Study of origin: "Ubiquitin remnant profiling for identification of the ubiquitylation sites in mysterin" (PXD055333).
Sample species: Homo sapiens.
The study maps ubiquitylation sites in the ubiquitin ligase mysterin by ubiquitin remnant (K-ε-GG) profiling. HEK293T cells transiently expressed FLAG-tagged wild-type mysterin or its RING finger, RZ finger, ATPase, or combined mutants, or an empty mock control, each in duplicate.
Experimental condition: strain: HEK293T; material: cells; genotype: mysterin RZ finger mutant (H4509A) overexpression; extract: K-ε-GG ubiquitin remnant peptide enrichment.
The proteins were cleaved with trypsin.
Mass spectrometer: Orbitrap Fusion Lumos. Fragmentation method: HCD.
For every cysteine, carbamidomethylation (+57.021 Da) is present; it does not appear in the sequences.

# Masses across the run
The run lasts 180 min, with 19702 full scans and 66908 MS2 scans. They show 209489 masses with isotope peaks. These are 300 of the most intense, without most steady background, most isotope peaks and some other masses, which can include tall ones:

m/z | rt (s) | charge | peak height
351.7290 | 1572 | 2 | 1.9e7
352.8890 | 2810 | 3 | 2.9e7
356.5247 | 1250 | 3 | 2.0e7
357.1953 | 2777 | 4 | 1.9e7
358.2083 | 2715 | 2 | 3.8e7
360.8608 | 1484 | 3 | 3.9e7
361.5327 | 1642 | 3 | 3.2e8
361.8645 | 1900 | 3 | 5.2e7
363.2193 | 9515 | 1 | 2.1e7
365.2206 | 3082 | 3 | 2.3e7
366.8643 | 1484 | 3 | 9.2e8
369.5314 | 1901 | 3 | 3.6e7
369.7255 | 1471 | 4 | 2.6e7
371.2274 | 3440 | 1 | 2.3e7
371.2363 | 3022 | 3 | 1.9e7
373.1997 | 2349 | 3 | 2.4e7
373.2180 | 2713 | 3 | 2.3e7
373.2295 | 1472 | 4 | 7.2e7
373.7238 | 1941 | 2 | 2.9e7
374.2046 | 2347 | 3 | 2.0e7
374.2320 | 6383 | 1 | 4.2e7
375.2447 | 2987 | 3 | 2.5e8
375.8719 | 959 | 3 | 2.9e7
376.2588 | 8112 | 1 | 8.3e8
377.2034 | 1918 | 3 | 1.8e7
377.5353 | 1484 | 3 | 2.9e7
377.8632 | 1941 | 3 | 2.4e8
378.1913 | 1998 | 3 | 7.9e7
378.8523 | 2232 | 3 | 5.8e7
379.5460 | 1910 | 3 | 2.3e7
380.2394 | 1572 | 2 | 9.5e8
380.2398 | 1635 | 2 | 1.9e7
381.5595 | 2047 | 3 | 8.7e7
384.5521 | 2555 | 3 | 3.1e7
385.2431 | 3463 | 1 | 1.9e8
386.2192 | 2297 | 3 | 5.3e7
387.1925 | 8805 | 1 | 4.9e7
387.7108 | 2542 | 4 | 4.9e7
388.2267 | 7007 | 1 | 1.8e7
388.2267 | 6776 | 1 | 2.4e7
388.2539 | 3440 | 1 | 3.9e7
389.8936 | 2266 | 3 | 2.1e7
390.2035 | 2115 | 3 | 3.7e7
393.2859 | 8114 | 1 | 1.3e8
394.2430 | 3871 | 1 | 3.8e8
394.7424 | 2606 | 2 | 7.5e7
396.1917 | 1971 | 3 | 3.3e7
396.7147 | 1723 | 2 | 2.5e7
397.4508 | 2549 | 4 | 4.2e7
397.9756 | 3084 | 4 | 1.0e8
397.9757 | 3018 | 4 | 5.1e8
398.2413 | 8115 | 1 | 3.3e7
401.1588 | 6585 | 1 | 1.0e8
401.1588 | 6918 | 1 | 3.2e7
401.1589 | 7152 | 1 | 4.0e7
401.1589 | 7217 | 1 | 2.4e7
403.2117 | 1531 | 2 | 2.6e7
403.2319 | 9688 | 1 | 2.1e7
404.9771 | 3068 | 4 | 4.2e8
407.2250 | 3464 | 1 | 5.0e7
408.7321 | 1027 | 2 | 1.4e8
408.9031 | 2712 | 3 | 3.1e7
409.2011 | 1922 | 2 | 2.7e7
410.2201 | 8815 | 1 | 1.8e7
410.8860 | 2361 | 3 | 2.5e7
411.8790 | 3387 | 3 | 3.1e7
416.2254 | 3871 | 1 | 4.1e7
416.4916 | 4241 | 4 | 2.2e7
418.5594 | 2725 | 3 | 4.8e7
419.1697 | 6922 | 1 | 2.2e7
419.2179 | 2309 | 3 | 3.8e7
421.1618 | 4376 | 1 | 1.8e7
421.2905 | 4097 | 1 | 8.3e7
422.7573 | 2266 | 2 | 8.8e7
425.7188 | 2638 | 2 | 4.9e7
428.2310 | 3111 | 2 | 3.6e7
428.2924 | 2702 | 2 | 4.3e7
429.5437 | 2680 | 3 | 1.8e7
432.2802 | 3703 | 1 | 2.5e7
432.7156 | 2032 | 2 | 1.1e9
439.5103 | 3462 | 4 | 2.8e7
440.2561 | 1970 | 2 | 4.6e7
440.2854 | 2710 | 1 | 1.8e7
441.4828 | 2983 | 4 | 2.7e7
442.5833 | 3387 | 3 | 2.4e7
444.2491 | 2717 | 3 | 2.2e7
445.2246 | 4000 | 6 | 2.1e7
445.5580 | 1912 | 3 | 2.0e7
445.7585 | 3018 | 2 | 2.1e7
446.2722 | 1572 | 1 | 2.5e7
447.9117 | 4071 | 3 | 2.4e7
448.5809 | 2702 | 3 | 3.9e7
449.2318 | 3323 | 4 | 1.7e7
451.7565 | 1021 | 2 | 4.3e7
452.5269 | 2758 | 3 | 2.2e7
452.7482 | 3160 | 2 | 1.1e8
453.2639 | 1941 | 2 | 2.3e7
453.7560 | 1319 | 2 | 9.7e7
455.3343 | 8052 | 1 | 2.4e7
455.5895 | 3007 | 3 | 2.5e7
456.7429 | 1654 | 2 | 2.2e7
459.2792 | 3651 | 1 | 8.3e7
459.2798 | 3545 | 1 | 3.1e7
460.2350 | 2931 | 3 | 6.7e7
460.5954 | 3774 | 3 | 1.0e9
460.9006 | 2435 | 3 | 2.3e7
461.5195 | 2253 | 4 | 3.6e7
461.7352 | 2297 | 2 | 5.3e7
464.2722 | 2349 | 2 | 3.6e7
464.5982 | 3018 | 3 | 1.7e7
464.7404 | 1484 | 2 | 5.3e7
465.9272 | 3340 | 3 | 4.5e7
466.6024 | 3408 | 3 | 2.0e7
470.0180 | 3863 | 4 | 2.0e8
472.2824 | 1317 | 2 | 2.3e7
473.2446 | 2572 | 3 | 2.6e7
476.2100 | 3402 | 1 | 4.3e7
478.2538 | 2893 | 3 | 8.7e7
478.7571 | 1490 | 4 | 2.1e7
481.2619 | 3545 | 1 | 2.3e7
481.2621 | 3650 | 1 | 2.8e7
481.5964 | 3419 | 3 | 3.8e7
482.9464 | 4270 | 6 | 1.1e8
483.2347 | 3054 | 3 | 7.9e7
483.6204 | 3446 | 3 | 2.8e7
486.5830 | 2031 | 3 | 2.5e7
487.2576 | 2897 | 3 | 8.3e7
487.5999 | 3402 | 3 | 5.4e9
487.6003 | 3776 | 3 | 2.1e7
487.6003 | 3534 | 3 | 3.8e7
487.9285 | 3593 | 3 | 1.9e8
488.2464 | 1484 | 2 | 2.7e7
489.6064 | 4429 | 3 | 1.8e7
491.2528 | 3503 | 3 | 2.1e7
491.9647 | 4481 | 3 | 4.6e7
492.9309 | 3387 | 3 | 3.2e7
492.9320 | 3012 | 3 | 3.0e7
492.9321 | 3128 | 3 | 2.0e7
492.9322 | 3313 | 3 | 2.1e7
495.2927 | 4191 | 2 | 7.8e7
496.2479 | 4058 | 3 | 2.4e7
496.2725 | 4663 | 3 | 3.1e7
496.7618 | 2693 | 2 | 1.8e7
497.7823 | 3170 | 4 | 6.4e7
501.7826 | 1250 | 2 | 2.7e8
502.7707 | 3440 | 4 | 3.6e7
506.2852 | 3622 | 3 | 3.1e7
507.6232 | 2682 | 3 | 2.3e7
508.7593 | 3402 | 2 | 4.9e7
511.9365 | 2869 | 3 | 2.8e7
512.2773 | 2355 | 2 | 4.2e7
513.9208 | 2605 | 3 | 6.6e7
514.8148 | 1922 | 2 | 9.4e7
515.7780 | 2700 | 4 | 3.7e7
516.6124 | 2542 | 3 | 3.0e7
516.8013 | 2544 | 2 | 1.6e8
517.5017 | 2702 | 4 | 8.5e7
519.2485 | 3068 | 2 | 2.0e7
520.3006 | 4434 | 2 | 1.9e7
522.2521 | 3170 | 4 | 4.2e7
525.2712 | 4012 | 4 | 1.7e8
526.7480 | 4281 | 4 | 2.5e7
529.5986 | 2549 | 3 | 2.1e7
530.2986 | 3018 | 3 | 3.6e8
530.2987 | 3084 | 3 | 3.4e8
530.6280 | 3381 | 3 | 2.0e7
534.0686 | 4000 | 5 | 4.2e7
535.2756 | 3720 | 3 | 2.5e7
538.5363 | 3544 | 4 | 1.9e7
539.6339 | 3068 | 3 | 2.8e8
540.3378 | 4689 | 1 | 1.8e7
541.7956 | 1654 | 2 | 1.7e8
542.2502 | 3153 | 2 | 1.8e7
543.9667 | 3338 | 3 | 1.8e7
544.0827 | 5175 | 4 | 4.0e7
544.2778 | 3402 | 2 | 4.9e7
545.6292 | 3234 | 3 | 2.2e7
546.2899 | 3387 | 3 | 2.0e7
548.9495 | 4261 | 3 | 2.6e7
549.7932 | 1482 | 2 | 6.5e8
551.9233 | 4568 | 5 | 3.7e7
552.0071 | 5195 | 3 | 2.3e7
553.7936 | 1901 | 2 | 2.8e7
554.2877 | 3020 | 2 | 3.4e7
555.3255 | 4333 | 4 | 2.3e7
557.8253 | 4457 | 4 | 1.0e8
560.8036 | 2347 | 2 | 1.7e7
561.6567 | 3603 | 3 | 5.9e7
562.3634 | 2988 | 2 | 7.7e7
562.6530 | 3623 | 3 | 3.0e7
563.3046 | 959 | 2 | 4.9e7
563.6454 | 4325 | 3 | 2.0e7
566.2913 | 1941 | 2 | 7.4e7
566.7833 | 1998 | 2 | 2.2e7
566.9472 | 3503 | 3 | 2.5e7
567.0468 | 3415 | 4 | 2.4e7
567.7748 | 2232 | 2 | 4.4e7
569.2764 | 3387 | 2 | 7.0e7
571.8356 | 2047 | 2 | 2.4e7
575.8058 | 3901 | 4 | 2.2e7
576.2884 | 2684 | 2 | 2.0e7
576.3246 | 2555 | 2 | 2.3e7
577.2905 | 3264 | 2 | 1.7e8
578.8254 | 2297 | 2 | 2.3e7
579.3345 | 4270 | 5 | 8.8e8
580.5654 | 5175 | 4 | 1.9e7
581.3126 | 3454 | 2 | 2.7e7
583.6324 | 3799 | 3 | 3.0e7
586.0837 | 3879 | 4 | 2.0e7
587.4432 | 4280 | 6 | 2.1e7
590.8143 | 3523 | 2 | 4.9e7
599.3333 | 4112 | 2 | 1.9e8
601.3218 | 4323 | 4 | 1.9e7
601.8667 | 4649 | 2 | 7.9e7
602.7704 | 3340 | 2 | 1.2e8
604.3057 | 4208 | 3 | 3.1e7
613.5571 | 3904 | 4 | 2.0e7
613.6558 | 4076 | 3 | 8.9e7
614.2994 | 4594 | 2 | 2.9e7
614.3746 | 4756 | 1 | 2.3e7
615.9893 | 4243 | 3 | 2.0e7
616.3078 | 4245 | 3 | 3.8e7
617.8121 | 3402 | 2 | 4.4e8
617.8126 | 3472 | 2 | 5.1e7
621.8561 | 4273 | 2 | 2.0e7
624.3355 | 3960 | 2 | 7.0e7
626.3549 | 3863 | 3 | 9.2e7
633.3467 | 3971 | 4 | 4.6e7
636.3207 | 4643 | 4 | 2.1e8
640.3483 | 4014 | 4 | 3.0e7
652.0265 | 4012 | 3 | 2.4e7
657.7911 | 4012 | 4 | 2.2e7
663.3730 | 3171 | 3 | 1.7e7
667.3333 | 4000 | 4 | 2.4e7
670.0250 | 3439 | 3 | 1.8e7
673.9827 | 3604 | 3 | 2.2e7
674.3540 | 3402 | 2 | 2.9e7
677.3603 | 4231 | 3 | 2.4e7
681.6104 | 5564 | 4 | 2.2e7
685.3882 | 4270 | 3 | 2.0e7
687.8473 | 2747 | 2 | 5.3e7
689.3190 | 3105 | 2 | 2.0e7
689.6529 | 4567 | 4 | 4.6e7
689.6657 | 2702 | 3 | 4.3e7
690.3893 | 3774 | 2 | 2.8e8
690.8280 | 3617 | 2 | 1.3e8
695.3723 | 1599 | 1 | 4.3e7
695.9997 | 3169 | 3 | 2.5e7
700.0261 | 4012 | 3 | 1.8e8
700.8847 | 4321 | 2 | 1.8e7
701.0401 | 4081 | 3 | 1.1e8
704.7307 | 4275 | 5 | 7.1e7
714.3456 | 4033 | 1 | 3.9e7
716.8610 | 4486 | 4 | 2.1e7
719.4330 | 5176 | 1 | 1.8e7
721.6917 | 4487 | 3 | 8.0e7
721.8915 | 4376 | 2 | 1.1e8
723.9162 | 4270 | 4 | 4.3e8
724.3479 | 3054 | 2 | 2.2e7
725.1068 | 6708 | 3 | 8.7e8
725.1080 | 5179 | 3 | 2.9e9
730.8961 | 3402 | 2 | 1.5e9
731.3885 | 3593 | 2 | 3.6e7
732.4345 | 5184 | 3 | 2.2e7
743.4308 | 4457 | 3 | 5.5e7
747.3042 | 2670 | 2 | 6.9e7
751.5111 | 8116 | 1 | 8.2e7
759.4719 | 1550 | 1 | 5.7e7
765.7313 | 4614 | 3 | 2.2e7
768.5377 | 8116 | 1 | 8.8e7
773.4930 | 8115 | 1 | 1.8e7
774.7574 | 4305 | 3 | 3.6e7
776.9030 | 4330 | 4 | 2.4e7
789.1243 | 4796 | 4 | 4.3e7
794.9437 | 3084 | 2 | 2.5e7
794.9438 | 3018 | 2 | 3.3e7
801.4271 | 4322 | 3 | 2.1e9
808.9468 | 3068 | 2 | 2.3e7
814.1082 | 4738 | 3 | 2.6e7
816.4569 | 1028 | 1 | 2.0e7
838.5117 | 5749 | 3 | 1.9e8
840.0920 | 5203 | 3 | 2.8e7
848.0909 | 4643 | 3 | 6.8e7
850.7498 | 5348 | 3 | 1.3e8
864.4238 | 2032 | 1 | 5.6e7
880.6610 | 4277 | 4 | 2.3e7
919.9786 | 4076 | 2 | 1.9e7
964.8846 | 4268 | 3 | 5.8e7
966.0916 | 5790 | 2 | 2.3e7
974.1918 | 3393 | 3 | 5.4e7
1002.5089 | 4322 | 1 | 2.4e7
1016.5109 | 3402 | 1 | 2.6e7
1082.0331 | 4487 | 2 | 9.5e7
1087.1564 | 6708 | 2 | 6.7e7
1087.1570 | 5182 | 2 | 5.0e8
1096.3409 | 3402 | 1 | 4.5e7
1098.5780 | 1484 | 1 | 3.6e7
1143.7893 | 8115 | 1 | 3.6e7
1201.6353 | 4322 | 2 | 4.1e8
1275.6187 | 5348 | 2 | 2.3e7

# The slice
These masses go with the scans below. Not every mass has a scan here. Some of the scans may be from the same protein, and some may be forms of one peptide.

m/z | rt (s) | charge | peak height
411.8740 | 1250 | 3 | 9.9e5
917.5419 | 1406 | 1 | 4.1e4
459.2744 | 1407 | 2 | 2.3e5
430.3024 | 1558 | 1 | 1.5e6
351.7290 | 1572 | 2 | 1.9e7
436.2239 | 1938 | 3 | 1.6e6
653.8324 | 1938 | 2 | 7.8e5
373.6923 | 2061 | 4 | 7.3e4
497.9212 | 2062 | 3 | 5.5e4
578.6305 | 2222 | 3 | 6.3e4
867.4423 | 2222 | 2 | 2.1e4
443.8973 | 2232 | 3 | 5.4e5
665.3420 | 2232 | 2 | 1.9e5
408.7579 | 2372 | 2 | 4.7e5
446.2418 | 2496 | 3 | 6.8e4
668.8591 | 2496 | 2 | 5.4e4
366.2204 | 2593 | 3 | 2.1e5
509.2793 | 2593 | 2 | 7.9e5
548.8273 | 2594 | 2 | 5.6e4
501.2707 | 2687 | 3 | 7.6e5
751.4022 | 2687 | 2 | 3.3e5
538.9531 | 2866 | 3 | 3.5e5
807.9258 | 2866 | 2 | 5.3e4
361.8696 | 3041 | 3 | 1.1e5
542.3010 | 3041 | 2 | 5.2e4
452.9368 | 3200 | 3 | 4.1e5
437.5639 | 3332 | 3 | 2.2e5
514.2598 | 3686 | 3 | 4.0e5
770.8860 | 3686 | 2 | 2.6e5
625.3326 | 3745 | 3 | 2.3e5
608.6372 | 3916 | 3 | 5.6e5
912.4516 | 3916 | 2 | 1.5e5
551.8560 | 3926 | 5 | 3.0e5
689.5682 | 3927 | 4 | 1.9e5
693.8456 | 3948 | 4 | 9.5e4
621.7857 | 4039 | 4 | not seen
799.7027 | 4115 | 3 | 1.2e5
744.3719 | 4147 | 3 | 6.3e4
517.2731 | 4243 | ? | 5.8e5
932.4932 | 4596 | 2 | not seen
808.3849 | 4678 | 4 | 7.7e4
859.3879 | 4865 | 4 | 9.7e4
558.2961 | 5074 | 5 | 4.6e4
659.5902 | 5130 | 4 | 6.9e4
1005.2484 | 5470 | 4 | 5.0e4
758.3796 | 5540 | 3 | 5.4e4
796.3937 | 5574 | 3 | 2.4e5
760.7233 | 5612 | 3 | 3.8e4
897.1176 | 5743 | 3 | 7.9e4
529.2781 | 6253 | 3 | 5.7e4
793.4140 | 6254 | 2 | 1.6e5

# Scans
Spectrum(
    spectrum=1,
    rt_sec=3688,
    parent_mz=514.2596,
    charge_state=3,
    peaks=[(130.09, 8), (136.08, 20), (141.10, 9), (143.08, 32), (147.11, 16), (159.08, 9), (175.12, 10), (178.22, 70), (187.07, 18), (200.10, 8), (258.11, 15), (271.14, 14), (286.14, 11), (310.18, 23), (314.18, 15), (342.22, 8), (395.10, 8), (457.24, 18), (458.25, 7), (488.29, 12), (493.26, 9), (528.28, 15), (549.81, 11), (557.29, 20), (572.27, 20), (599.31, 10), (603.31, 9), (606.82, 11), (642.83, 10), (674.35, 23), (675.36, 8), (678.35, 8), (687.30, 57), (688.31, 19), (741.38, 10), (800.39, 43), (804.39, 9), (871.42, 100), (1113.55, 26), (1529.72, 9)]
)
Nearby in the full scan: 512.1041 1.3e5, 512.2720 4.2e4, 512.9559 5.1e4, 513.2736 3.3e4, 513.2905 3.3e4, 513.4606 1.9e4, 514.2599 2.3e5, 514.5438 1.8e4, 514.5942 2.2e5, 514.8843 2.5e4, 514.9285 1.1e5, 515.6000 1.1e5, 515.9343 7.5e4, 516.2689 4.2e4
Peak annotations:
ion	m/z
y1-NH3	130.09
immonium Y	136.08
b2	143.08
y1	147.11
int(GE-CO)	159.08
int(GE)	187.07
b3	200.10
int(AGE)	258.11
int(GEV)	286.14
y2	310.18
int(K(+114.04)A)	314.18
int(VK(+114.04))	342.22
y3	457.24
int(GEVK(+114.04))	528.28
y8++	557.29
y4	572.27
y9++	606.82
y5	687.30
b7	741.38
y6	800.39
y7	871.42
y8	1113.55
Potential peptides: {"AAGEVK(+114.04)ALDDFYK": "almost certain, 99%"}
From: Protein pelota homolog (PELO, Q9BRX2)

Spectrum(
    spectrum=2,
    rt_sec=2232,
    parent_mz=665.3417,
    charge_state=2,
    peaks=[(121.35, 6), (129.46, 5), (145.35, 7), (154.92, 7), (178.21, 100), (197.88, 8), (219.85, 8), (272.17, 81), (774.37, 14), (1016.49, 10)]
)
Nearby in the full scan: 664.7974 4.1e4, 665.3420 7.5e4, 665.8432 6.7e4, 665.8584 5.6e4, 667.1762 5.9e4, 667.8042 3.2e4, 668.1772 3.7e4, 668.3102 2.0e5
Peak annotations:
ion	m/z
y2	272.17
y7	774.37
y8	1016.49
Potential peptides: {"EALK(+114.04)QSATDPR": "highly likely, 90%"}
From: DNA replication licensing factor MCM4 (MCM4, P33991)

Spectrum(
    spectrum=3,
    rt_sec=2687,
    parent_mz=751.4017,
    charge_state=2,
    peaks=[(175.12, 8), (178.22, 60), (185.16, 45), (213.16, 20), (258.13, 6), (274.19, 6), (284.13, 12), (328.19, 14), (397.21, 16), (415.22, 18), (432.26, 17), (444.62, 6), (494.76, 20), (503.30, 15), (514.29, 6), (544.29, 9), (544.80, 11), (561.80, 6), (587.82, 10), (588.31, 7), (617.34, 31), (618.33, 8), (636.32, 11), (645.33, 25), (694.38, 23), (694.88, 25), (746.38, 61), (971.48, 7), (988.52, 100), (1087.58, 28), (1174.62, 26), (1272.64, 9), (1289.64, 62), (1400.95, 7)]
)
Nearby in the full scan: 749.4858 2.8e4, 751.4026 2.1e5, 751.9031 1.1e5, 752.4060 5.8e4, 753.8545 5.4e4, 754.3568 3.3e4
Peak annotations:
ion	m/z
y1	175.12
a2	185.16
b2	213.16
y2	274.19
b3	328.19
b4-H2O	397.21
b4	415.22
y4	432.26
y8++	494.76
y5	503.30
b5	514.29
y9++	544.29
y10++	587.82
y6	617.34
y11-H2O++	636.32
y11++	645.33
y7	746.38
y8-NH3	971.48
y8	988.52
y9	1087.58
y10	1174.62
y11	1289.64
Potential peptides: {"LVDSVK(+114.04)ENAGTVR": "almost certain, 99%"}
From: Protein pelota homolog (PELO, Q9BRX2)

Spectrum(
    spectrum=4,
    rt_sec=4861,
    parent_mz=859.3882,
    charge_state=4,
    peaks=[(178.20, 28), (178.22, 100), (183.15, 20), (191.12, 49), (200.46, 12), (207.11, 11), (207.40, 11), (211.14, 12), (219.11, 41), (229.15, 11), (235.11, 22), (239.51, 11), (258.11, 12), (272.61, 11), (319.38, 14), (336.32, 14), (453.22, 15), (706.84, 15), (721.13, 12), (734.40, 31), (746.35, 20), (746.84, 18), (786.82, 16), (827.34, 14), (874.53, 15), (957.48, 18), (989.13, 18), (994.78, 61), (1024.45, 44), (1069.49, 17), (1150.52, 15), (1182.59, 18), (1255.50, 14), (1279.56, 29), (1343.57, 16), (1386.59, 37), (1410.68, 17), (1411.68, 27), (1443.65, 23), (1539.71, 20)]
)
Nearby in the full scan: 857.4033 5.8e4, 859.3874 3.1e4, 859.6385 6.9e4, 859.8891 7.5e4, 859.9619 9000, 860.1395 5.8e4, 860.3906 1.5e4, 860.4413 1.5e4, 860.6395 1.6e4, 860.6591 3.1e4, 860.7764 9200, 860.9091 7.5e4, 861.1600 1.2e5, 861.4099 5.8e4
Peak annotations:
ion	m/z
a2	191.12
b2	219.11
b4	453.22
y24+++	994.78
y8	1069.49
y9	1182.59
y22++	1386.59
y11	1410.68
y11 13C	1411.68
y12	1539.71
Potential peptides: {"FAFSPLSEEEEEDEQKEPMLK(+114.04)ESFEGMK": "more likely than not, 75%", "FAFSPLSEEEEEDEQKEPMLKESFEGMK(+114.04)": "less likely, 15%"}
From: Transmembrane protein 87A (TMEM87A, Q8NBN3)

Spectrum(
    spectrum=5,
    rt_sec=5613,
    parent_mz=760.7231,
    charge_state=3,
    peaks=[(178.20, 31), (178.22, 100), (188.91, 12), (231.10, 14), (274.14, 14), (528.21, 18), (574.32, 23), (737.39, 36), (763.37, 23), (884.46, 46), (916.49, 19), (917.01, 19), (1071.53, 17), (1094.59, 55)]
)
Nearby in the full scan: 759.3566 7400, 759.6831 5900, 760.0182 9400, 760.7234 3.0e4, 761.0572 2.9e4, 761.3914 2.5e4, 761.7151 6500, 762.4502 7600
Peak annotations:
ion	m/z
b5-H2O	528.21
y5	574.32
y6	737.39
y7	884.46
y15++	916.49
b9	1071.53
y9	1094.59
Potential peptides: {"EGFDPAIVK(+114.04)DPLFYLDAQK": "highly likely, 90%"}
From: Long-chain fatty acid transport protein 4 (SLC27A4, Q6P1M0)

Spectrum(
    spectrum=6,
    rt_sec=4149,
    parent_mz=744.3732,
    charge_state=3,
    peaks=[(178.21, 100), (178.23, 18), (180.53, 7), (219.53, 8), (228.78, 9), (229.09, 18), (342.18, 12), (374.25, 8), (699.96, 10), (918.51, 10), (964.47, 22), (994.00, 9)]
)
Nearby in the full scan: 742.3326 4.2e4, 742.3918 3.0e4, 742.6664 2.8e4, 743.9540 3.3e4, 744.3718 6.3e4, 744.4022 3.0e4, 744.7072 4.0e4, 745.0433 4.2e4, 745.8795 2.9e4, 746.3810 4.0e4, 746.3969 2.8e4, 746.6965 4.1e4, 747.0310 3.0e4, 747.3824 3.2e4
Peak annotations:
ion	m/z
b2	229.09
b3	342.18
y3	374.25
y8	964.47
Potential peptides: {"NNIQAK(+114.04)QNLENVFDDVQK": "about even, 60%"}
From: Golgin subfamily A member 4 (GOLGA4, Q13439), if the peptide is right

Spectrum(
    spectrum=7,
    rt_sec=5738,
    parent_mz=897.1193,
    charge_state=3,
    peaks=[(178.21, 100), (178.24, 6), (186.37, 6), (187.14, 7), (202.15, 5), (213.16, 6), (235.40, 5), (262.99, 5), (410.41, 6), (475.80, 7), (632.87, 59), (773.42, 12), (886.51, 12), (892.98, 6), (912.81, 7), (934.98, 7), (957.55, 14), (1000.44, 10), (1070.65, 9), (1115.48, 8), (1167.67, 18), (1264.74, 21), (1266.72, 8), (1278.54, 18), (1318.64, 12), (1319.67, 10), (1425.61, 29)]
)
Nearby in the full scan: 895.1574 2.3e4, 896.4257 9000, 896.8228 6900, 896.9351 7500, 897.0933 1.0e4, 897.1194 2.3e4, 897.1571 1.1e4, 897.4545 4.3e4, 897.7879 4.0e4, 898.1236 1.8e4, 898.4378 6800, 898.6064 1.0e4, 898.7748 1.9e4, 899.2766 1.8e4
Peak annotations:
ion	m/z
y10++	632.87
y5	773.42
y6	886.51
y14-H2O++	892.98
y7	957.55
b9	1115.48
y9	1167.67
y10	1264.74
b10	1278.54
b11	1425.61
Potential peptides: {"FSEAEHWLDYFPPLAIQDLK(+114.04)R": "highly likely, 90%"}
From: Leucine--tRNA ligase, cytoplasmic (LARS1, Q9P2J5)

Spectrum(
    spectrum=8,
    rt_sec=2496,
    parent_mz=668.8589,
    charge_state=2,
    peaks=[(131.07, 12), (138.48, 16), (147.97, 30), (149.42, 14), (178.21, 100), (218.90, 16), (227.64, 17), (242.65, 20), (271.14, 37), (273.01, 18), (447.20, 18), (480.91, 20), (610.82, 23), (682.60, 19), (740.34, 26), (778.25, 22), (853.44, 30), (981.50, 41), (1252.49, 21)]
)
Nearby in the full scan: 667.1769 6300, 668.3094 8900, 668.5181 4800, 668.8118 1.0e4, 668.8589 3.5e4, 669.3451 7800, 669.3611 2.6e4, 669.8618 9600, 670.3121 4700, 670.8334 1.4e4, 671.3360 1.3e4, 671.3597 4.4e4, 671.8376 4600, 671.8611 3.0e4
Peak annotations:
ion	m/z
y6	740.34
y7	853.44
y8	981.50
Potential peptides: {"LK(+114.04)QIYTAEEK": "highly likely, 90%"}
From: Structural maintenance of chromosomes protein 5 (SMC5, Q8IY18)

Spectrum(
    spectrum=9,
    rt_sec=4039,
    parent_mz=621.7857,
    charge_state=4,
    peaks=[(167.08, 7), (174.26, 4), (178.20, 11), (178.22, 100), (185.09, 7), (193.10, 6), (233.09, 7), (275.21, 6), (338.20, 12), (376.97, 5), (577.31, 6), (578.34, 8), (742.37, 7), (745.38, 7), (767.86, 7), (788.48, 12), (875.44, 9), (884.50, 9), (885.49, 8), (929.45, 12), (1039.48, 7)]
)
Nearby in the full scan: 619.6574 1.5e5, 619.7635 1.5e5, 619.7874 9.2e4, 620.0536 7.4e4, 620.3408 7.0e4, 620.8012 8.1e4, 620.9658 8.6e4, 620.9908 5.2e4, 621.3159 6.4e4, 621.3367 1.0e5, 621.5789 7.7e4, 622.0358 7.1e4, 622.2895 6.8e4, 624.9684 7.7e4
Peak annotations:
ion	m/z
a2	233.09
y2	275.21
y12++	742.37
y6	745.38
Potential peptides: {"EMFGYMK(+114.04)LHPEDFPEEDKK": "about even, 55%"}
From: NADH dehydrogenase [ubiquinone] 1 subunit C2 (NDUFC2, O95298), if the peptide is right

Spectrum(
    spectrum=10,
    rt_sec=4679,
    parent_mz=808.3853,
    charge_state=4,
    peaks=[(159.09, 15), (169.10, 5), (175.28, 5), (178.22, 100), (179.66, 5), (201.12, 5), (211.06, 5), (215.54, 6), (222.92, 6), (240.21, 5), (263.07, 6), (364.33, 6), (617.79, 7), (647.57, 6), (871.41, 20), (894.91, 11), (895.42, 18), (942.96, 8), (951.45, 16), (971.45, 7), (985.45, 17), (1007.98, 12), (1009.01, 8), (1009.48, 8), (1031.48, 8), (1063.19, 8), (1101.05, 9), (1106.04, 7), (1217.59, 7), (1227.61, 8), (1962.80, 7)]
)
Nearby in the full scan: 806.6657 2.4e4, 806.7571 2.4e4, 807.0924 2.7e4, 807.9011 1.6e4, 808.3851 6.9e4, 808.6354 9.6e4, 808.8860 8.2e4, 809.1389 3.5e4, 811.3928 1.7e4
Peak annotations:
ion	m/z
immonium W	159.09
y7	871.41
y14++	894.91
y14++ 13C	895.42
y15++	951.45
y8	985.45
y16++	1007.98
y17++	1101.05
Potential peptides: {"ITENASDADLWLLNSCTVK(+114.04)NPAEDHFR": "about even, 60%"}
From: Threonylcarbamoyladenosine tRNA methylthiotransferase (CDKAL1, Q5VV42), if the peptide is right

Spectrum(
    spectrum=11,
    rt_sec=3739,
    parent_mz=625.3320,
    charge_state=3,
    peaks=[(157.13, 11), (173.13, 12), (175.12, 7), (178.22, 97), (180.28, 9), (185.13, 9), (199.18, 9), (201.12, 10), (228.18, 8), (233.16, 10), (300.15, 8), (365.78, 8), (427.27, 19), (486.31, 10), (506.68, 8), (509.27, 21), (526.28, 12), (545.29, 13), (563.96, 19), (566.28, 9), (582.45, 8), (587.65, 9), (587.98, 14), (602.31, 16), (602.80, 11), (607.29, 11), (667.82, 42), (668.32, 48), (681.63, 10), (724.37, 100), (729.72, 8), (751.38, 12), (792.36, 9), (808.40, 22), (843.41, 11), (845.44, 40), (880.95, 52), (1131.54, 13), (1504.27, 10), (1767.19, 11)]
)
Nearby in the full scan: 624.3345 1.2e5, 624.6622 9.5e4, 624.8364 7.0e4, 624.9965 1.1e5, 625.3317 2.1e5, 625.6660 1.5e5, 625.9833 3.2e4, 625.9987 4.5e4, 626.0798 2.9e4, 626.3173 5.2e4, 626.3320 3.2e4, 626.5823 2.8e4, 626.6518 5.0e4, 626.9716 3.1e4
Peak annotations:
ion	m/z
a2	157.13
y1	175.12
b2	185.13
b3	427.27
y8++	509.27
y13+++	563.96
y10++	602.31
y11++	667.82
y11++ 13C	668.32
y12++	724.37
y13++	845.44
y14++	880.95
Potential peptides: {"IAK(+114.04)LMADVVEEETRR": "almost certain, 99%"}
From: mRNA-decapping enzyme 1A (DCP1A, Q9NPI6)

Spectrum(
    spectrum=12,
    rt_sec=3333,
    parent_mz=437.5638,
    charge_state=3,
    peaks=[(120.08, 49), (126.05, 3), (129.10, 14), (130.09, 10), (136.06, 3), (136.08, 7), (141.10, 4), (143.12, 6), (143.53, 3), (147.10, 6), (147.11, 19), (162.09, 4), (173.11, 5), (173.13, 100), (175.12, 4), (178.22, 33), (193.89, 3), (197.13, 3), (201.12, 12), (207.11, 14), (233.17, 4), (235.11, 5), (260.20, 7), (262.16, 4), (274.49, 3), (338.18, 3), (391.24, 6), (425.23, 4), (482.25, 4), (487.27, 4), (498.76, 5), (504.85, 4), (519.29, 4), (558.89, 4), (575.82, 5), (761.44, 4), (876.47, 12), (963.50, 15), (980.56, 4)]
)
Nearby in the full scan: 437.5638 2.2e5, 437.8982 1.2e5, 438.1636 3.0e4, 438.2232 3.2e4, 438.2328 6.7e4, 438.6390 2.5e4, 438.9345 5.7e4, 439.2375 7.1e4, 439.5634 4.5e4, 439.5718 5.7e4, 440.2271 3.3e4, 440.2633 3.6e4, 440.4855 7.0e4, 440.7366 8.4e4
Peak annotations:
ion	m/z
immonium F	120.08
y1-H2O	129.10
y1-NH3	130.09
y1	147.11
a2	173.13
b2	201.12
int(FS-CO)	207.11
int(FS)	235.11
y2	260.20
y3	391.24
y7++	482.25
y4	519.29
y5	761.44
y6	876.47
y7	963.50
Potential peptides: {"SLFSDK(+114.04)QMIK": "almost certain, 99%"}
From: DNA replication licensing factor MCM4 (MCM4, P33991)

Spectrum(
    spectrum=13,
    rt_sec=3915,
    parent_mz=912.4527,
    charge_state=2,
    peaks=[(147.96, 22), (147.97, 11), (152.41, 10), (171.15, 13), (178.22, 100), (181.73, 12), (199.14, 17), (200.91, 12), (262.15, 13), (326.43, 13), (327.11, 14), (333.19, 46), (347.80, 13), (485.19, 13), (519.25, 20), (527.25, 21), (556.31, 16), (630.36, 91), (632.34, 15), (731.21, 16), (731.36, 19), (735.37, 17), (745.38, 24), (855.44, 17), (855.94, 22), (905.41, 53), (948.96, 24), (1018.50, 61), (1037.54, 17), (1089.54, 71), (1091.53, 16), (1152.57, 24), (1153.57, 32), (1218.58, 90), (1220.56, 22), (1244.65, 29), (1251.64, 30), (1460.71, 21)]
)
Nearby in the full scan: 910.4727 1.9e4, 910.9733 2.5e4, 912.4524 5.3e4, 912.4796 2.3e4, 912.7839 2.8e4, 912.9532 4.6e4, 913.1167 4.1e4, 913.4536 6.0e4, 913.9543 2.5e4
Peak annotations:
ion	m/z
y2	262.15
y3	333.19
int(LK(+114.04)EA)	556.31
y6	630.36
b5	735.37
y7	745.38
y8	905.41
y9	1018.50
y10	1089.54
y11	1218.58
y12	1460.71
Potential peptides: {"YSLK(+114.04)EALCDPTVASR": "almost certain, 99%"}
From: Protein pelota homolog (PELO, Q9BRX2)

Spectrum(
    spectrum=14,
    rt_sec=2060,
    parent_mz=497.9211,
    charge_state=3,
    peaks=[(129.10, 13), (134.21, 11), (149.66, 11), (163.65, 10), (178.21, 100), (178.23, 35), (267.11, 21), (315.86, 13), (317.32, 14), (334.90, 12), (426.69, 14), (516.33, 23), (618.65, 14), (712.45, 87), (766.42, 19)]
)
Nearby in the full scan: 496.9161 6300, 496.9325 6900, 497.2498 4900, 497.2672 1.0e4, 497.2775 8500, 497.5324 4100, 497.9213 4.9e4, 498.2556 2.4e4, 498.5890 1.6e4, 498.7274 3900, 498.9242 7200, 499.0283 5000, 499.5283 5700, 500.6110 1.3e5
Peak annotations:
ion	m/z
b2	267.11
y3	516.33
y5	712.45
Potential peptides: {"EHCPAGQPVK(+114.04)VR": "highly likely, 90%"}
From: Pre-mRNA-processing-splicing factor 8 (PRPF8, Q6P2Q9)

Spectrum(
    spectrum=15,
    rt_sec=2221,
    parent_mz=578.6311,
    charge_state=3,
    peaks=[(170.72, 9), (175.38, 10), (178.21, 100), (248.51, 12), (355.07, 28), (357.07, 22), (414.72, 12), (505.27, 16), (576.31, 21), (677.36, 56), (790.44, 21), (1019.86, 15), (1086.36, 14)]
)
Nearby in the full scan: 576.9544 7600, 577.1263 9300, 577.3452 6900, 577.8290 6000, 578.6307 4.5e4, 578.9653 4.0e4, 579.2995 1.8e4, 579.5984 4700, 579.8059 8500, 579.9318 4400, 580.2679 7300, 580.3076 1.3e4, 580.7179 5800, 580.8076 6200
Peak annotations:
ion	m/z
y4	505.27
y5	576.31
y6	677.36
y7	790.44
Potential peptides: {"QTK(+114.04)EQSQLTATQTR": "highly likely, 90%"}
From: Pre-mRNA-processing-splicing factor 8 (PRPF8, Q6P2Q9)

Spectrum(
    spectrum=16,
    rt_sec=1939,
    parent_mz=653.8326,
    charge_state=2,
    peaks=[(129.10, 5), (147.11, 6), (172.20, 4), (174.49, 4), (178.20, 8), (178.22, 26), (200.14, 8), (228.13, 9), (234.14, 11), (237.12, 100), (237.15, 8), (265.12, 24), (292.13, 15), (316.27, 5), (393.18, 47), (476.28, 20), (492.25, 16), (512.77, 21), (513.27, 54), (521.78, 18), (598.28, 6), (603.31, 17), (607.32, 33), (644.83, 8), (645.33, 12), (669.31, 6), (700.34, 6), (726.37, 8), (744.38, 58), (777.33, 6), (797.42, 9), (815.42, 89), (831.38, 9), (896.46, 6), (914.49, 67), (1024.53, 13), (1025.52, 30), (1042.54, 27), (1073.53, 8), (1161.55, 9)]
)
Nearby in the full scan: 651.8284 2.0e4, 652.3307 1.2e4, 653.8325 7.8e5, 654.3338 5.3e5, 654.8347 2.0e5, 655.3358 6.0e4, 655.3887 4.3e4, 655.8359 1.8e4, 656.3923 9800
Peak annotations:
ion	m/z
y1-H2O	129.10
y1	147.11
int(QV-CO)	200.14
int(QV)	228.13
y2	234.14
a2	237.12
b2	265.12
int(YQ)	292.13
b3	393.18
y3	476.28
b4	492.25
y8-H2O++	512.77
y8-NH3++	513.27
y8++	521.78
y9++	603.31
y4	607.32
precursor-H2O++	644.83
b6	700.34
y5-H2O	726.37
y5	744.38
y6	815.42
b7	831.38
y7	914.49
y8-NH3	1025.52
y8	1042.54
b8	1073.53
Potential peptides: {"TYQVAHMK(+114.04)SK": "almost certain, 99%"}
From: Multidrug resistance-associated protein 1 (ABCC1, P33527)

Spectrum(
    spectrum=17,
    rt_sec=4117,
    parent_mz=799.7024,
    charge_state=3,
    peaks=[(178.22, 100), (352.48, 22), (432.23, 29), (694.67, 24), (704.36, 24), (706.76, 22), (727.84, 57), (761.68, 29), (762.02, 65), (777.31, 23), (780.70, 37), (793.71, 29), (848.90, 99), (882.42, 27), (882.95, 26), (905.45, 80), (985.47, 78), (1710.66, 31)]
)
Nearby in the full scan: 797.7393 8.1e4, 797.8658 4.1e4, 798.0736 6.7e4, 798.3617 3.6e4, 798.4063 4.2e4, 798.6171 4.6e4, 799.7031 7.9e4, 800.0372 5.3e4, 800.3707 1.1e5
Peak annotations:
ion	m/z
y11++	727.84
precursor-H2O+++	793.71
y12++	848.90
y13++	905.45
y14++	985.47
Potential peptides: {"(-17.03)-QTSQCLK(+114.04)NLETFCEETRR": "about even, 60%"}
From: Leucine--tRNA ligase, cytoplasmic (LARS1, Q9P2J5), if the peptide is right

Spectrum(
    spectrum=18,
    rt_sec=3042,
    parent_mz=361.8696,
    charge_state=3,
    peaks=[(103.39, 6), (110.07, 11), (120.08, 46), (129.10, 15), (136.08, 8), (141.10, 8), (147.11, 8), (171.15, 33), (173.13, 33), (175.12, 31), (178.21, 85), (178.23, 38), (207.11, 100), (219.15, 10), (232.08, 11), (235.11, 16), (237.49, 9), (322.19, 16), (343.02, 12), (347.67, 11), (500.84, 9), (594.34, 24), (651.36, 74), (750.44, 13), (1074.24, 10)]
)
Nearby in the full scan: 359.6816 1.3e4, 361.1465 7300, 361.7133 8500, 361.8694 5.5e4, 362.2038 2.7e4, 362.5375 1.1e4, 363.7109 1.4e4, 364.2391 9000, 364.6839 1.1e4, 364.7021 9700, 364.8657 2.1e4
Peak annotations:
ion	m/z
immonium F	120.08
y1	175.12
a2	207.11
b2	235.11
y2	322.19
y4	651.36
Potential peptides: {"SFVVSK(+114.04)FR": "almost certain, 99%"}
From: Protein SON (SON, P18583)

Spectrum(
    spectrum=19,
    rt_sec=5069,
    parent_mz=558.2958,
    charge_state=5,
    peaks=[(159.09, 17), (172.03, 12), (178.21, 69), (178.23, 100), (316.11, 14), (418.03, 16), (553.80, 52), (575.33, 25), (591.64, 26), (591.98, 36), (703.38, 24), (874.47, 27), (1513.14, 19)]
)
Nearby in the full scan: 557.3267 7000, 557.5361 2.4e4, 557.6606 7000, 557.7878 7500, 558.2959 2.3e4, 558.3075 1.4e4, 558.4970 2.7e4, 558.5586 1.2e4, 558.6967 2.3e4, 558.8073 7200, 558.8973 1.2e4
Peak annotations: none made
Potential peptides: unidentified

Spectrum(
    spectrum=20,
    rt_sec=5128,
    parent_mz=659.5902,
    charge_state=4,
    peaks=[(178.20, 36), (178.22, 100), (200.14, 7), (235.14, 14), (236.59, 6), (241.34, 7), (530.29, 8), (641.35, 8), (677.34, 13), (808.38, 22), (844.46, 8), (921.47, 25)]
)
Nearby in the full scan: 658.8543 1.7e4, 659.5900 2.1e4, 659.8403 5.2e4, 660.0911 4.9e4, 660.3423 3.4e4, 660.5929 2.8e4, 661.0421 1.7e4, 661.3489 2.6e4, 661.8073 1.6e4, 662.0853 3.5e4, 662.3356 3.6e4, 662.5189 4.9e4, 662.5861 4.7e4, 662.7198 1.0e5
Peak annotations:
ion	m/z
a2	235.14
y3-H2O	530.29
y4	677.34
y5	808.38
b7	844.46
y6	921.47
Potential peptides: {"VYAFLHIPVQSASDSVLMEMK(+114.04)R": "about even, 60%"}
From: Threonylcarbamoyladenosine tRNA methylthiotransferase (CDKAL1, Q5VV42), if the peptide is right

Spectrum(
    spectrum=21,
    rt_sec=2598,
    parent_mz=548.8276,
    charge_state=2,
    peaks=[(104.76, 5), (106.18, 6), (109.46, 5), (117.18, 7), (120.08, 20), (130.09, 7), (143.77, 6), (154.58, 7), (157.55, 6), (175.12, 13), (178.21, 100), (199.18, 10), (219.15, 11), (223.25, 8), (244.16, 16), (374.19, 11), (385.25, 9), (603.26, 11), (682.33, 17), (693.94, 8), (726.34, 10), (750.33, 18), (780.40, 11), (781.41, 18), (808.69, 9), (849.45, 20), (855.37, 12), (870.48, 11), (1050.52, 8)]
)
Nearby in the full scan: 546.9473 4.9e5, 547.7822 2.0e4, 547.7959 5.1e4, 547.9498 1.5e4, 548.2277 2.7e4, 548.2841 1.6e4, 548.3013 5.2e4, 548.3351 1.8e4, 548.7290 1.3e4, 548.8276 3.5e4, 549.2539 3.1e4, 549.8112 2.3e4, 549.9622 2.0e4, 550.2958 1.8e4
Peak annotations:
ion	m/z
y1	175.12
a2	199.18
y3	385.25
y6	870.48
Potential peptides: {"IIQK(+114.04)DPLR": "highly likely, 90%"}
From: Long-chain fatty acid transport protein 4 (SLC27A4, Q6P1M0)

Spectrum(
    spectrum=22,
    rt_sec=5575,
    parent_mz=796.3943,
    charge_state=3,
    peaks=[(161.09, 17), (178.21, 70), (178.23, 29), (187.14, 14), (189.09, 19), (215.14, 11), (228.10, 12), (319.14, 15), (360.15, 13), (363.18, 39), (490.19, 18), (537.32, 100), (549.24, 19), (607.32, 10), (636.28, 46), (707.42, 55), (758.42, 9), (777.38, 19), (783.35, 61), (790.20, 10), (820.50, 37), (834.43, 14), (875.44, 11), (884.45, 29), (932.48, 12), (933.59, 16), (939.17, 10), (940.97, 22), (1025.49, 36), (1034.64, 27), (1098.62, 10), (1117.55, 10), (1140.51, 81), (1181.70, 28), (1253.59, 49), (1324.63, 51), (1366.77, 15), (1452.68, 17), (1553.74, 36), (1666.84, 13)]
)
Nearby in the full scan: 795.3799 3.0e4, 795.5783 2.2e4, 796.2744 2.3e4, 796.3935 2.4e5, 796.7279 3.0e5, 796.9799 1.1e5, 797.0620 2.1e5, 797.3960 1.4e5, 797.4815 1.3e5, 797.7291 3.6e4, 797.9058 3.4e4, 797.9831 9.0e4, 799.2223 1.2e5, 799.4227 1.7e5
Peak annotations:
ion	m/z
a2	161.09
int(LT-CO)	187.14
b2	189.09
int(LT)	215.14
b3-H2O	228.10
int(GNF)	319.14
b4	360.15
y3	363.18
b5-NH3	490.19
y5	549.24
y6	636.28
y13++	777.38
y7	783.35
b8	834.43
y15-H2O++	875.44
y15++	884.45
y16-NH3++	932.48
y16++	940.97
y8	1025.49
b11-NH3	1117.55
y9	1140.51
y10	1253.59
y11	1324.63
y12	1452.68
y13	1553.74
y14	1666.84
Potential peptides: {"STGNFLTLTQAIDK(+114.04)FSADGMR": "almost certain, 99%"}
From: Leucine--tRNA ligase, cytoplasmic (LARS1, Q9P2J5)
Likely interfering peptide: LLGQFTLIGIPPAPR/2 at m/z 796.98, with y5 537.32, y7 707.42, y8 820.50, y9 933.59, y10 1034.64, y11 1181.70

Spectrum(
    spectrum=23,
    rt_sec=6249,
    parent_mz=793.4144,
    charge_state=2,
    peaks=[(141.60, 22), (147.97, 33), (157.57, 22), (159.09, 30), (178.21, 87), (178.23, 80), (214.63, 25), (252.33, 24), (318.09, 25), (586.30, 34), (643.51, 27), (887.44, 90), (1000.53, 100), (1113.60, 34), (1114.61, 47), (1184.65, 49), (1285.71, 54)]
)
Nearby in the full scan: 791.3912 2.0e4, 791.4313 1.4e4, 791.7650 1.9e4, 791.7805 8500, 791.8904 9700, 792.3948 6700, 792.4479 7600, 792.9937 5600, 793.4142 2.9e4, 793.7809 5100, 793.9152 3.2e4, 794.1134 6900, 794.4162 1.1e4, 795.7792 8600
Peak annotations:
ion	m/z
immonium W	159.09
b5	586.30
y7	887.44
b9	1000.53
y9	1113.60
y10	1184.65
y11	1285.71
Potential peptides: {"WNTALIGLMTYFR": "almost certain, 99%"}
From: Pre-mRNA-processing-splicing factor 8 (PRPF8, Q6P2Q9)

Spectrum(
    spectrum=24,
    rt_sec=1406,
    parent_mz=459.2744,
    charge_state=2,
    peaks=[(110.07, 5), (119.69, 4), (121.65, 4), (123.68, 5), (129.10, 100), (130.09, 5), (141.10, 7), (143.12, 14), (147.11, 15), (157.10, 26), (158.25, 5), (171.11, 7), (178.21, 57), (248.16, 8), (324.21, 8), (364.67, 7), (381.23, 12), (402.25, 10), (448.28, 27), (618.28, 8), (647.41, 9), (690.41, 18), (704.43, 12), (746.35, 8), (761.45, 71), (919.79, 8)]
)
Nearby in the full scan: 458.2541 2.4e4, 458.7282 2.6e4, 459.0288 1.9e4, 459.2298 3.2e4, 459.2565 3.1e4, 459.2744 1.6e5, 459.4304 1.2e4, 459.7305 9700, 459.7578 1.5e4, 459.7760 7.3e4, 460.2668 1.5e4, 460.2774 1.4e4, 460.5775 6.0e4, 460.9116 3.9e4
Peak annotations:
ion	m/z
a2	129.10
y1-NH3	130.09
int(VA-CO)	143.12
y1	147.11
b2	157.10
int(VA)	171.11
y2	248.16
y6++	381.23
y4	448.28
y5	690.41
y6	761.45
Potential peptides: {"GVAK(+114.04)TVTK": "almost certain, 99%"}
From: Pre-mRNA-processing-splicing factor 8 (PRPF8, Q6P2Q9)

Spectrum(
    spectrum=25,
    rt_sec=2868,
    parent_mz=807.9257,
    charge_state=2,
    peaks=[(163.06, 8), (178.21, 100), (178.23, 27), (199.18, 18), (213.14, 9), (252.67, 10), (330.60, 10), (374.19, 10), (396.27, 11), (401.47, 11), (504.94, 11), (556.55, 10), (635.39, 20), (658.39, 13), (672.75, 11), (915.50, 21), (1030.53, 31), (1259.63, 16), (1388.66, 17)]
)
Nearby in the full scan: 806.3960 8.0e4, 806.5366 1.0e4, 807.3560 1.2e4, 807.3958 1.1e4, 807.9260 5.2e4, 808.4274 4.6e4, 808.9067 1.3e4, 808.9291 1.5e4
Peak annotations:
ion	m/z
a2	199.18
y7	915.50
y8	1030.53
y10	1259.63
y11	1388.66
Potential peptides: {"LLETQDGAEK(+114.04)QLR": "highly likely, 90%"}
From: Kinetochore protein Spc24 (SPC24, Q8NBT2)

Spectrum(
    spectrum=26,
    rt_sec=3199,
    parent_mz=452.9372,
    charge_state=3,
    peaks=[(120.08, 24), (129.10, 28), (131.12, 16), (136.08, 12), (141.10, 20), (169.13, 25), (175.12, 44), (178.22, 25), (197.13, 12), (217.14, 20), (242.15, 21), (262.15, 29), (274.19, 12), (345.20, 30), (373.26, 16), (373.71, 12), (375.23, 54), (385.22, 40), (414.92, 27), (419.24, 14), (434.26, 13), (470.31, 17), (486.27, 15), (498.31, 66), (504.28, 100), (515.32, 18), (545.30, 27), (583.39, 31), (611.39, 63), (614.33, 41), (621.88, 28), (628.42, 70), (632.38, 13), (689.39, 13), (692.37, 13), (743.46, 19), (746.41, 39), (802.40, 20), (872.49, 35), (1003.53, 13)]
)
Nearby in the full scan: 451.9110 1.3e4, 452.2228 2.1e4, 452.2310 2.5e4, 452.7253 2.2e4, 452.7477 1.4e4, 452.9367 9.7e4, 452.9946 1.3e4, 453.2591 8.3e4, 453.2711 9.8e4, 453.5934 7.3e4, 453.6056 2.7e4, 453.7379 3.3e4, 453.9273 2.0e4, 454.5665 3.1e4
Peak annotations:
ion	m/z
b2-NH3++	120.08
y1	175.12
y2	262.15
y5++	373.71
y3	375.23
b3	385.22
a4	470.31
y4-H2O	486.27
b4	498.31
y4	504.28
a5	583.39
b5	611.39
y5	746.41
Potential peptides: {"RVELLK(+114.04)ELSR": "almost certain, 99%"}
From: DNA replication licensing factor MCM4 (MCM4, P33991)

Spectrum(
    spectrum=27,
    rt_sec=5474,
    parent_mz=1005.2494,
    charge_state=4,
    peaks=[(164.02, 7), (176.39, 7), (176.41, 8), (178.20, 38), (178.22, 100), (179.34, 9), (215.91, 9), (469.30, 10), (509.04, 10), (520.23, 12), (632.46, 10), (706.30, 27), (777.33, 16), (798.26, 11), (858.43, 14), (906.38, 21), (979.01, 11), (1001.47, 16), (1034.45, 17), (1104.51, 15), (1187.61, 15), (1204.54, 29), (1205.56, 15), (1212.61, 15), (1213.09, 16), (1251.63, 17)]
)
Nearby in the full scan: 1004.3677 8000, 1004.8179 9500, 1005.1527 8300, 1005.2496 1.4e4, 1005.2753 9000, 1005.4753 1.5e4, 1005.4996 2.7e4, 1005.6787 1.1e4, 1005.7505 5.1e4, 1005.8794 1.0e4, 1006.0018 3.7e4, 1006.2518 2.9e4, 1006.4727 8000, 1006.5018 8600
Peak annotations:
ion	m/z
y4	520.23
y6	706.30
y7	777.33
y8	906.38
y11	1204.54
Potential peptides: {"EVAQSLLNAK(+114.04)EQVHQGGVELQQLEAGLQEAGEEDTR": "about even, 60%"}
From: Kinetochore protein Spc24 (SPC24, Q8NBT2), if the peptide is right

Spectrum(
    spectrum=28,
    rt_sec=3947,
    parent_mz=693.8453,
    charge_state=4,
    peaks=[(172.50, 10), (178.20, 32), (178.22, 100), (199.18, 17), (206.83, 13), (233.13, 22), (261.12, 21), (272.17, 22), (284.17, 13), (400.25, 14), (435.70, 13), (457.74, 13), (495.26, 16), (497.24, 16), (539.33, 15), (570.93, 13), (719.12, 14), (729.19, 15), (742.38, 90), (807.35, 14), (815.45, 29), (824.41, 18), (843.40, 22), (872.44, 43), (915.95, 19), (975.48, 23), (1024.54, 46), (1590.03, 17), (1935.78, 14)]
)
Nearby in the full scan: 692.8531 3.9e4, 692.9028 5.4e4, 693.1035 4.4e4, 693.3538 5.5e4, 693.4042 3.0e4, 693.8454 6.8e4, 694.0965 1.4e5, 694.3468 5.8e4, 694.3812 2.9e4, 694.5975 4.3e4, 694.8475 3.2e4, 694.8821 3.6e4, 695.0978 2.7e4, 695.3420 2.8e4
Peak annotations:
ion	m/z
y2	284.17
y14+++	495.26
y5	539.33
y14++	742.38
b9	843.40
y16++	872.44
y17++	915.95
y10	1024.54
Potential peptides: {"SSK(+114.04)GGPGSAVSPYPTFNPSSDVAALHK": "highly likely, 90%"}
From: Annexin A1 (ANXA1, P04083)

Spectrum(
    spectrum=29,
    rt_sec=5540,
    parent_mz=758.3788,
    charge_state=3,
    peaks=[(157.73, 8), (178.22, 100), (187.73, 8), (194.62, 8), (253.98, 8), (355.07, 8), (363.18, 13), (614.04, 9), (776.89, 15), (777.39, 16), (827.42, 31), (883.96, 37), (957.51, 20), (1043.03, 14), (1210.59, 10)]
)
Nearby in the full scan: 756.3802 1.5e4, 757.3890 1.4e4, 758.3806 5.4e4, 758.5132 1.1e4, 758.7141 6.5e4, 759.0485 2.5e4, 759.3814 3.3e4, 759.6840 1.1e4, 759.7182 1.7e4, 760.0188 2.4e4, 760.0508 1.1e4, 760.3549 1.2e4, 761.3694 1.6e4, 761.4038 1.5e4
Relative to scan 22, the neutral mass is about 114.05 Da lighter. Recurring here: scan 22's y3. Moved by the same mass, divided by the ion's charge: that scan's y11 to 1210.59, y15++ to 827.42, y16++ to 883.96.
Peak annotations:
ion	m/z
y3	363.18
y14++	776.89
y14++ 13C	777.39
y15++	827.42
y16++	883.96
y17++	957.51
y19++	1043.03
y11	1210.59
Potential peptides: {"STGNFLTLTQAIDKFSADGMR": "highly likely, 90%"}
From: Leucine--tRNA ligase, cytoplasmic (LARS1, Q9P2J5)

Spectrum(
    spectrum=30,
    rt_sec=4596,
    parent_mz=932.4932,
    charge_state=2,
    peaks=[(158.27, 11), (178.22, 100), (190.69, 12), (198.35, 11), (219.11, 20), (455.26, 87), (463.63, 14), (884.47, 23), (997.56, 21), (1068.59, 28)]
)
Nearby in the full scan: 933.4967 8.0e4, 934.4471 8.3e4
Peak annotations:
ion	m/z
b2	219.11
y5	455.26
y9	884.47
y10	997.56
y11	1068.59
Potential peptides: {"AFFTSK(+114.04)ALNMAIPGGPK": "highly likely, 90%"}
From: Pre-mRNA-processing-splicing factor 8 (PRPF8, Q6P2Q9)

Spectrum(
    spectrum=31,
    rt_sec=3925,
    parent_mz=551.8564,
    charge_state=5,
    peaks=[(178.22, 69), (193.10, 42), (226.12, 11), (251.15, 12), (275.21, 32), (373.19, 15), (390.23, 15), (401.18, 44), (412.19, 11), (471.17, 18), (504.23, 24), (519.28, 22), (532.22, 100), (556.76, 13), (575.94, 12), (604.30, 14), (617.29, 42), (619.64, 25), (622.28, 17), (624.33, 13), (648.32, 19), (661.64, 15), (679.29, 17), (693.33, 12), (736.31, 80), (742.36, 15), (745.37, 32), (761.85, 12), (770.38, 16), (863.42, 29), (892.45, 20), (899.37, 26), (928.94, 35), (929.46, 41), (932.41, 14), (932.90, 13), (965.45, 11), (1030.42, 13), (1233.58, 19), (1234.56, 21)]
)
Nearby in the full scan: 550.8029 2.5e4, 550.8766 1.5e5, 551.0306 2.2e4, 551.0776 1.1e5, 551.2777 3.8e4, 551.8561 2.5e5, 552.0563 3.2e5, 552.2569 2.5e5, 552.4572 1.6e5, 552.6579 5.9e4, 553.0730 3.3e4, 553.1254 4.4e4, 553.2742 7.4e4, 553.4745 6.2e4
Peak annotations:
ion	m/z
int(LH)	251.15
y2	275.21
y6++	373.19
y3	390.23
b3	401.18
int(PEED)	471.17
a4	504.23
y4	519.28
b4	532.22
y13+++	575.94
y10++	617.29
y14+++	619.64
int(MK(+114.04)LH)	624.33
y5	648.32
b5	679.29
b10++	693.33
b6	736.31
y12++	742.36
y6	745.37
b11++	761.85
y13++	863.42
y7	892.45
b7	899.37
y14++	928.94
b14++	932.41
b8	1030.42
y10	1233.58
Potential peptides: {"DREMFGYMK(+114.04)LHPEDFPEEDKK": "almost certain, 99%"}
From: NADH dehydrogenase [ubiquinone] 1 subunit C2 (NDUFC2, O95298)

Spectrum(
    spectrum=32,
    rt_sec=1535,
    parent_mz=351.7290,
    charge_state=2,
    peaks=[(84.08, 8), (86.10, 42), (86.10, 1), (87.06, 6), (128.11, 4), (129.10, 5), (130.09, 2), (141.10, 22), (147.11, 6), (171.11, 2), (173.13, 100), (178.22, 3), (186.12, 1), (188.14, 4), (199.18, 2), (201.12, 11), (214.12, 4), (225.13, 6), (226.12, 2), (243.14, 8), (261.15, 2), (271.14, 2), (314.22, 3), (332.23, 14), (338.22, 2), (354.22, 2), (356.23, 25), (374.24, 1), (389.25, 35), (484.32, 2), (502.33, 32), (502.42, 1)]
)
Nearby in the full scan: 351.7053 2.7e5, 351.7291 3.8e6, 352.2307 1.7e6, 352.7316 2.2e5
Peak annotations: none made
Potential peptides: no reliable match

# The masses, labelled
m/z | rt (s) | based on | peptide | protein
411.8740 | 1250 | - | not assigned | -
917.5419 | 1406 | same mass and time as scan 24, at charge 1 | GVAK(+114.04)TVTK | PRPF8
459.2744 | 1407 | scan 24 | GVAK(+114.04)TVTK | PRPF8
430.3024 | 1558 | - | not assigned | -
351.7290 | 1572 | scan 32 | not assigned | -
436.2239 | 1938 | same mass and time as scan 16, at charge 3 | TYQVAHMK(+114.04)SK | ABCC1
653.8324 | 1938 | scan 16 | TYQVAHMK(+114.04)SK | ABCC1
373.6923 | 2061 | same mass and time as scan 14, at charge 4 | EHCPAGQPVK(+114.04)VR | PRPF8
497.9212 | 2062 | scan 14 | EHCPAGQPVK(+114.04)VR | PRPF8
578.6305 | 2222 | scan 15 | QTK(+114.04)EQSQLTATQTR | PRPF8
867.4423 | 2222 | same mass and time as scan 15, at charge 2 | QTK(+114.04)EQSQLTATQTR | PRPF8
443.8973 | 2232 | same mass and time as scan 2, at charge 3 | EALK(+114.04)QSATDPR | MCM4
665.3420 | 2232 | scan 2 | EALK(+114.04)QSATDPR | MCM4
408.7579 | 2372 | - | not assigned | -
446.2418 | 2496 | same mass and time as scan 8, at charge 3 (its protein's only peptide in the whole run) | LK(+114.04)QIYTAEEK | SMC5 (rests on one peptide)
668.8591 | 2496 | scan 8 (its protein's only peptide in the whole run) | LK(+114.04)QIYTAEEK | SMC5 (rests on one peptide)
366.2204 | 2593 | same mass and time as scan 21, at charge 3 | IIQK(+114.04)DPLR | SLC27A4
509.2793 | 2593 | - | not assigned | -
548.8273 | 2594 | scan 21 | IIQK(+114.04)DPLR | SLC27A4
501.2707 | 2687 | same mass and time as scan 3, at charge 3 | LVDSVK(+114.04)ENAGTVR | PELO
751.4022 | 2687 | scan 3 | LVDSVK(+114.04)ENAGTVR | PELO
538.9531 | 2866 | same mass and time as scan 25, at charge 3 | LLETQDGAEK(+114.04)QLR | SPC24
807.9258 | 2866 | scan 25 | LLETQDGAEK(+114.04)QLR | SPC24
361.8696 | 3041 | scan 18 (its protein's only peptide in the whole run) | SFVVSK(+114.04)FR | SON (rests on one peptide)
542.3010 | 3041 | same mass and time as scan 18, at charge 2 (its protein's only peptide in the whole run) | SFVVSK(+114.04)FR | SON (rests on one peptide)
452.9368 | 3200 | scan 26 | RVELLK(+114.04)ELSR | MCM4
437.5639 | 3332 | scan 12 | SLFSDK(+114.04)QMIK | MCM4
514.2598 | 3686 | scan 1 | AAGEVK(+114.04)ALDDFYK | PELO
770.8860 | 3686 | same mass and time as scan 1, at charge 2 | AAGEVK(+114.04)ALDDFYK | PELO
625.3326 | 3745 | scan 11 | IAK(+114.04)LMADVVEEETRR | DCP1A
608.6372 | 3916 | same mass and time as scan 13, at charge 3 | YSLK(+114.04)EALCDPTVASR | PELO
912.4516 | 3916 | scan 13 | YSLK(+114.04)EALCDPTVASR | PELO
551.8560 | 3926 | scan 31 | DREMFGYMK(+114.04)LHPEDFPEEDKK | NDUFC2
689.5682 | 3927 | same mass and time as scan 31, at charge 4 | DREMFGYMK(+114.04)LHPEDFPEEDKK | NDUFC2
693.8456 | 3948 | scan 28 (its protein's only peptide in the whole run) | SSK(+114.04)GGPGSAVSPYPTFNPSSDVAALHK | ANXA1 (rests on one peptide)
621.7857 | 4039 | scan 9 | EMFGYMK(+114.04)LHPEDFPEEDKK (uncertain) | NDUFC2, if the peptide is right
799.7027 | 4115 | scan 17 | (-17.03)-QTSQCLK(+114.04)NLETFCEETRR (uncertain) | LARS1, if the peptide is right
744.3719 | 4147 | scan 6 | NNIQAK(+114.04)QNLENVFDDVQK (uncertain) | GOLGA4, if the peptide is right
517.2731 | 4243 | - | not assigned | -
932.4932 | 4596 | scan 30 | AFFTSK(+114.04)ALNMAIPGGPK | PRPF8
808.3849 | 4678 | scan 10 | ITENASDADLWLLNSCTVK(+114.04)NPAEDHFR (uncertain) | CDKAL1, if the peptide is right
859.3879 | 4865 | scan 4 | FAFSPLSEEEEEDEQKEPMLK(+114.04)ESFEGMK (site uncertain) | TMEM87A
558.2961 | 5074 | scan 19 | not assigned | -
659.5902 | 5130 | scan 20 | VYAFLHIPVQSASDSVLMEMK(+114.04)R (uncertain) | CDKAL1, if the peptide is right
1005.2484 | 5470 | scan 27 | EVAQSLLNAK(+114.04)EQVHQGGVELQQLEAGLQEAGEEDTR (uncertain) | SPC24, if the peptide is right
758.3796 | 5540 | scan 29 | STGNFLTLTQAIDKFSADGMR | LARS1
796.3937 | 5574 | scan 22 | STGNFLTLTQAIDK(+114.04)FSADGMR | LARS1
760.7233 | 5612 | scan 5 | EGFDPAIVK(+114.04)DPLFYLDAQK | SLC27A4
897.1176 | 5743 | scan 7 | FSEAEHWLDYFPPLAIQDLK(+114.04)R | LARS1
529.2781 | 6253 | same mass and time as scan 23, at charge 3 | WNTALIGLMTYFR | PRPF8
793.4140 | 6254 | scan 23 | WNTALIGLMTYFR | PRPF8

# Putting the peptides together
- Scans 1, 3 and 13: 3 peptides of Protein pelota homolog (PELO, Q9BRX2). These scans cover residues 251-265, 271-283 and 332-344 of its 385 residues.
- Scans 2, 12 and 26: 3 peptides of DNA replication licensing factor MCM4 (MCM4, P33991). These scans cover residues 344-353, 445-454 and 767-777 of its 863 residues.
- Scans 5 and 21: 2 peptides of Long-chain fatty acid transport protein 4 (SLC27A4, Q6P1M0). These scans cover residues 451-458 and 604-622 of its 643 residues.
- Scans 7, 22 and 29: 2 peptides of Leucine--tRNA ligase, cytoplasmic (LARS1, Q9P2J5). These scans cover residues 174-194 and 720-740 of its 1176 residues. Scan 17 may belong here too.
- Scans 14, 15, 23, 24 and 30: 5 peptides of Pre-mRNA-processing-splicing factor 8 (PRPF8, Q6P2Q9). These scans cover residues 262-278, 433-444, 667-674, 1263-1275 and 2032-2045 of its 2335 residues.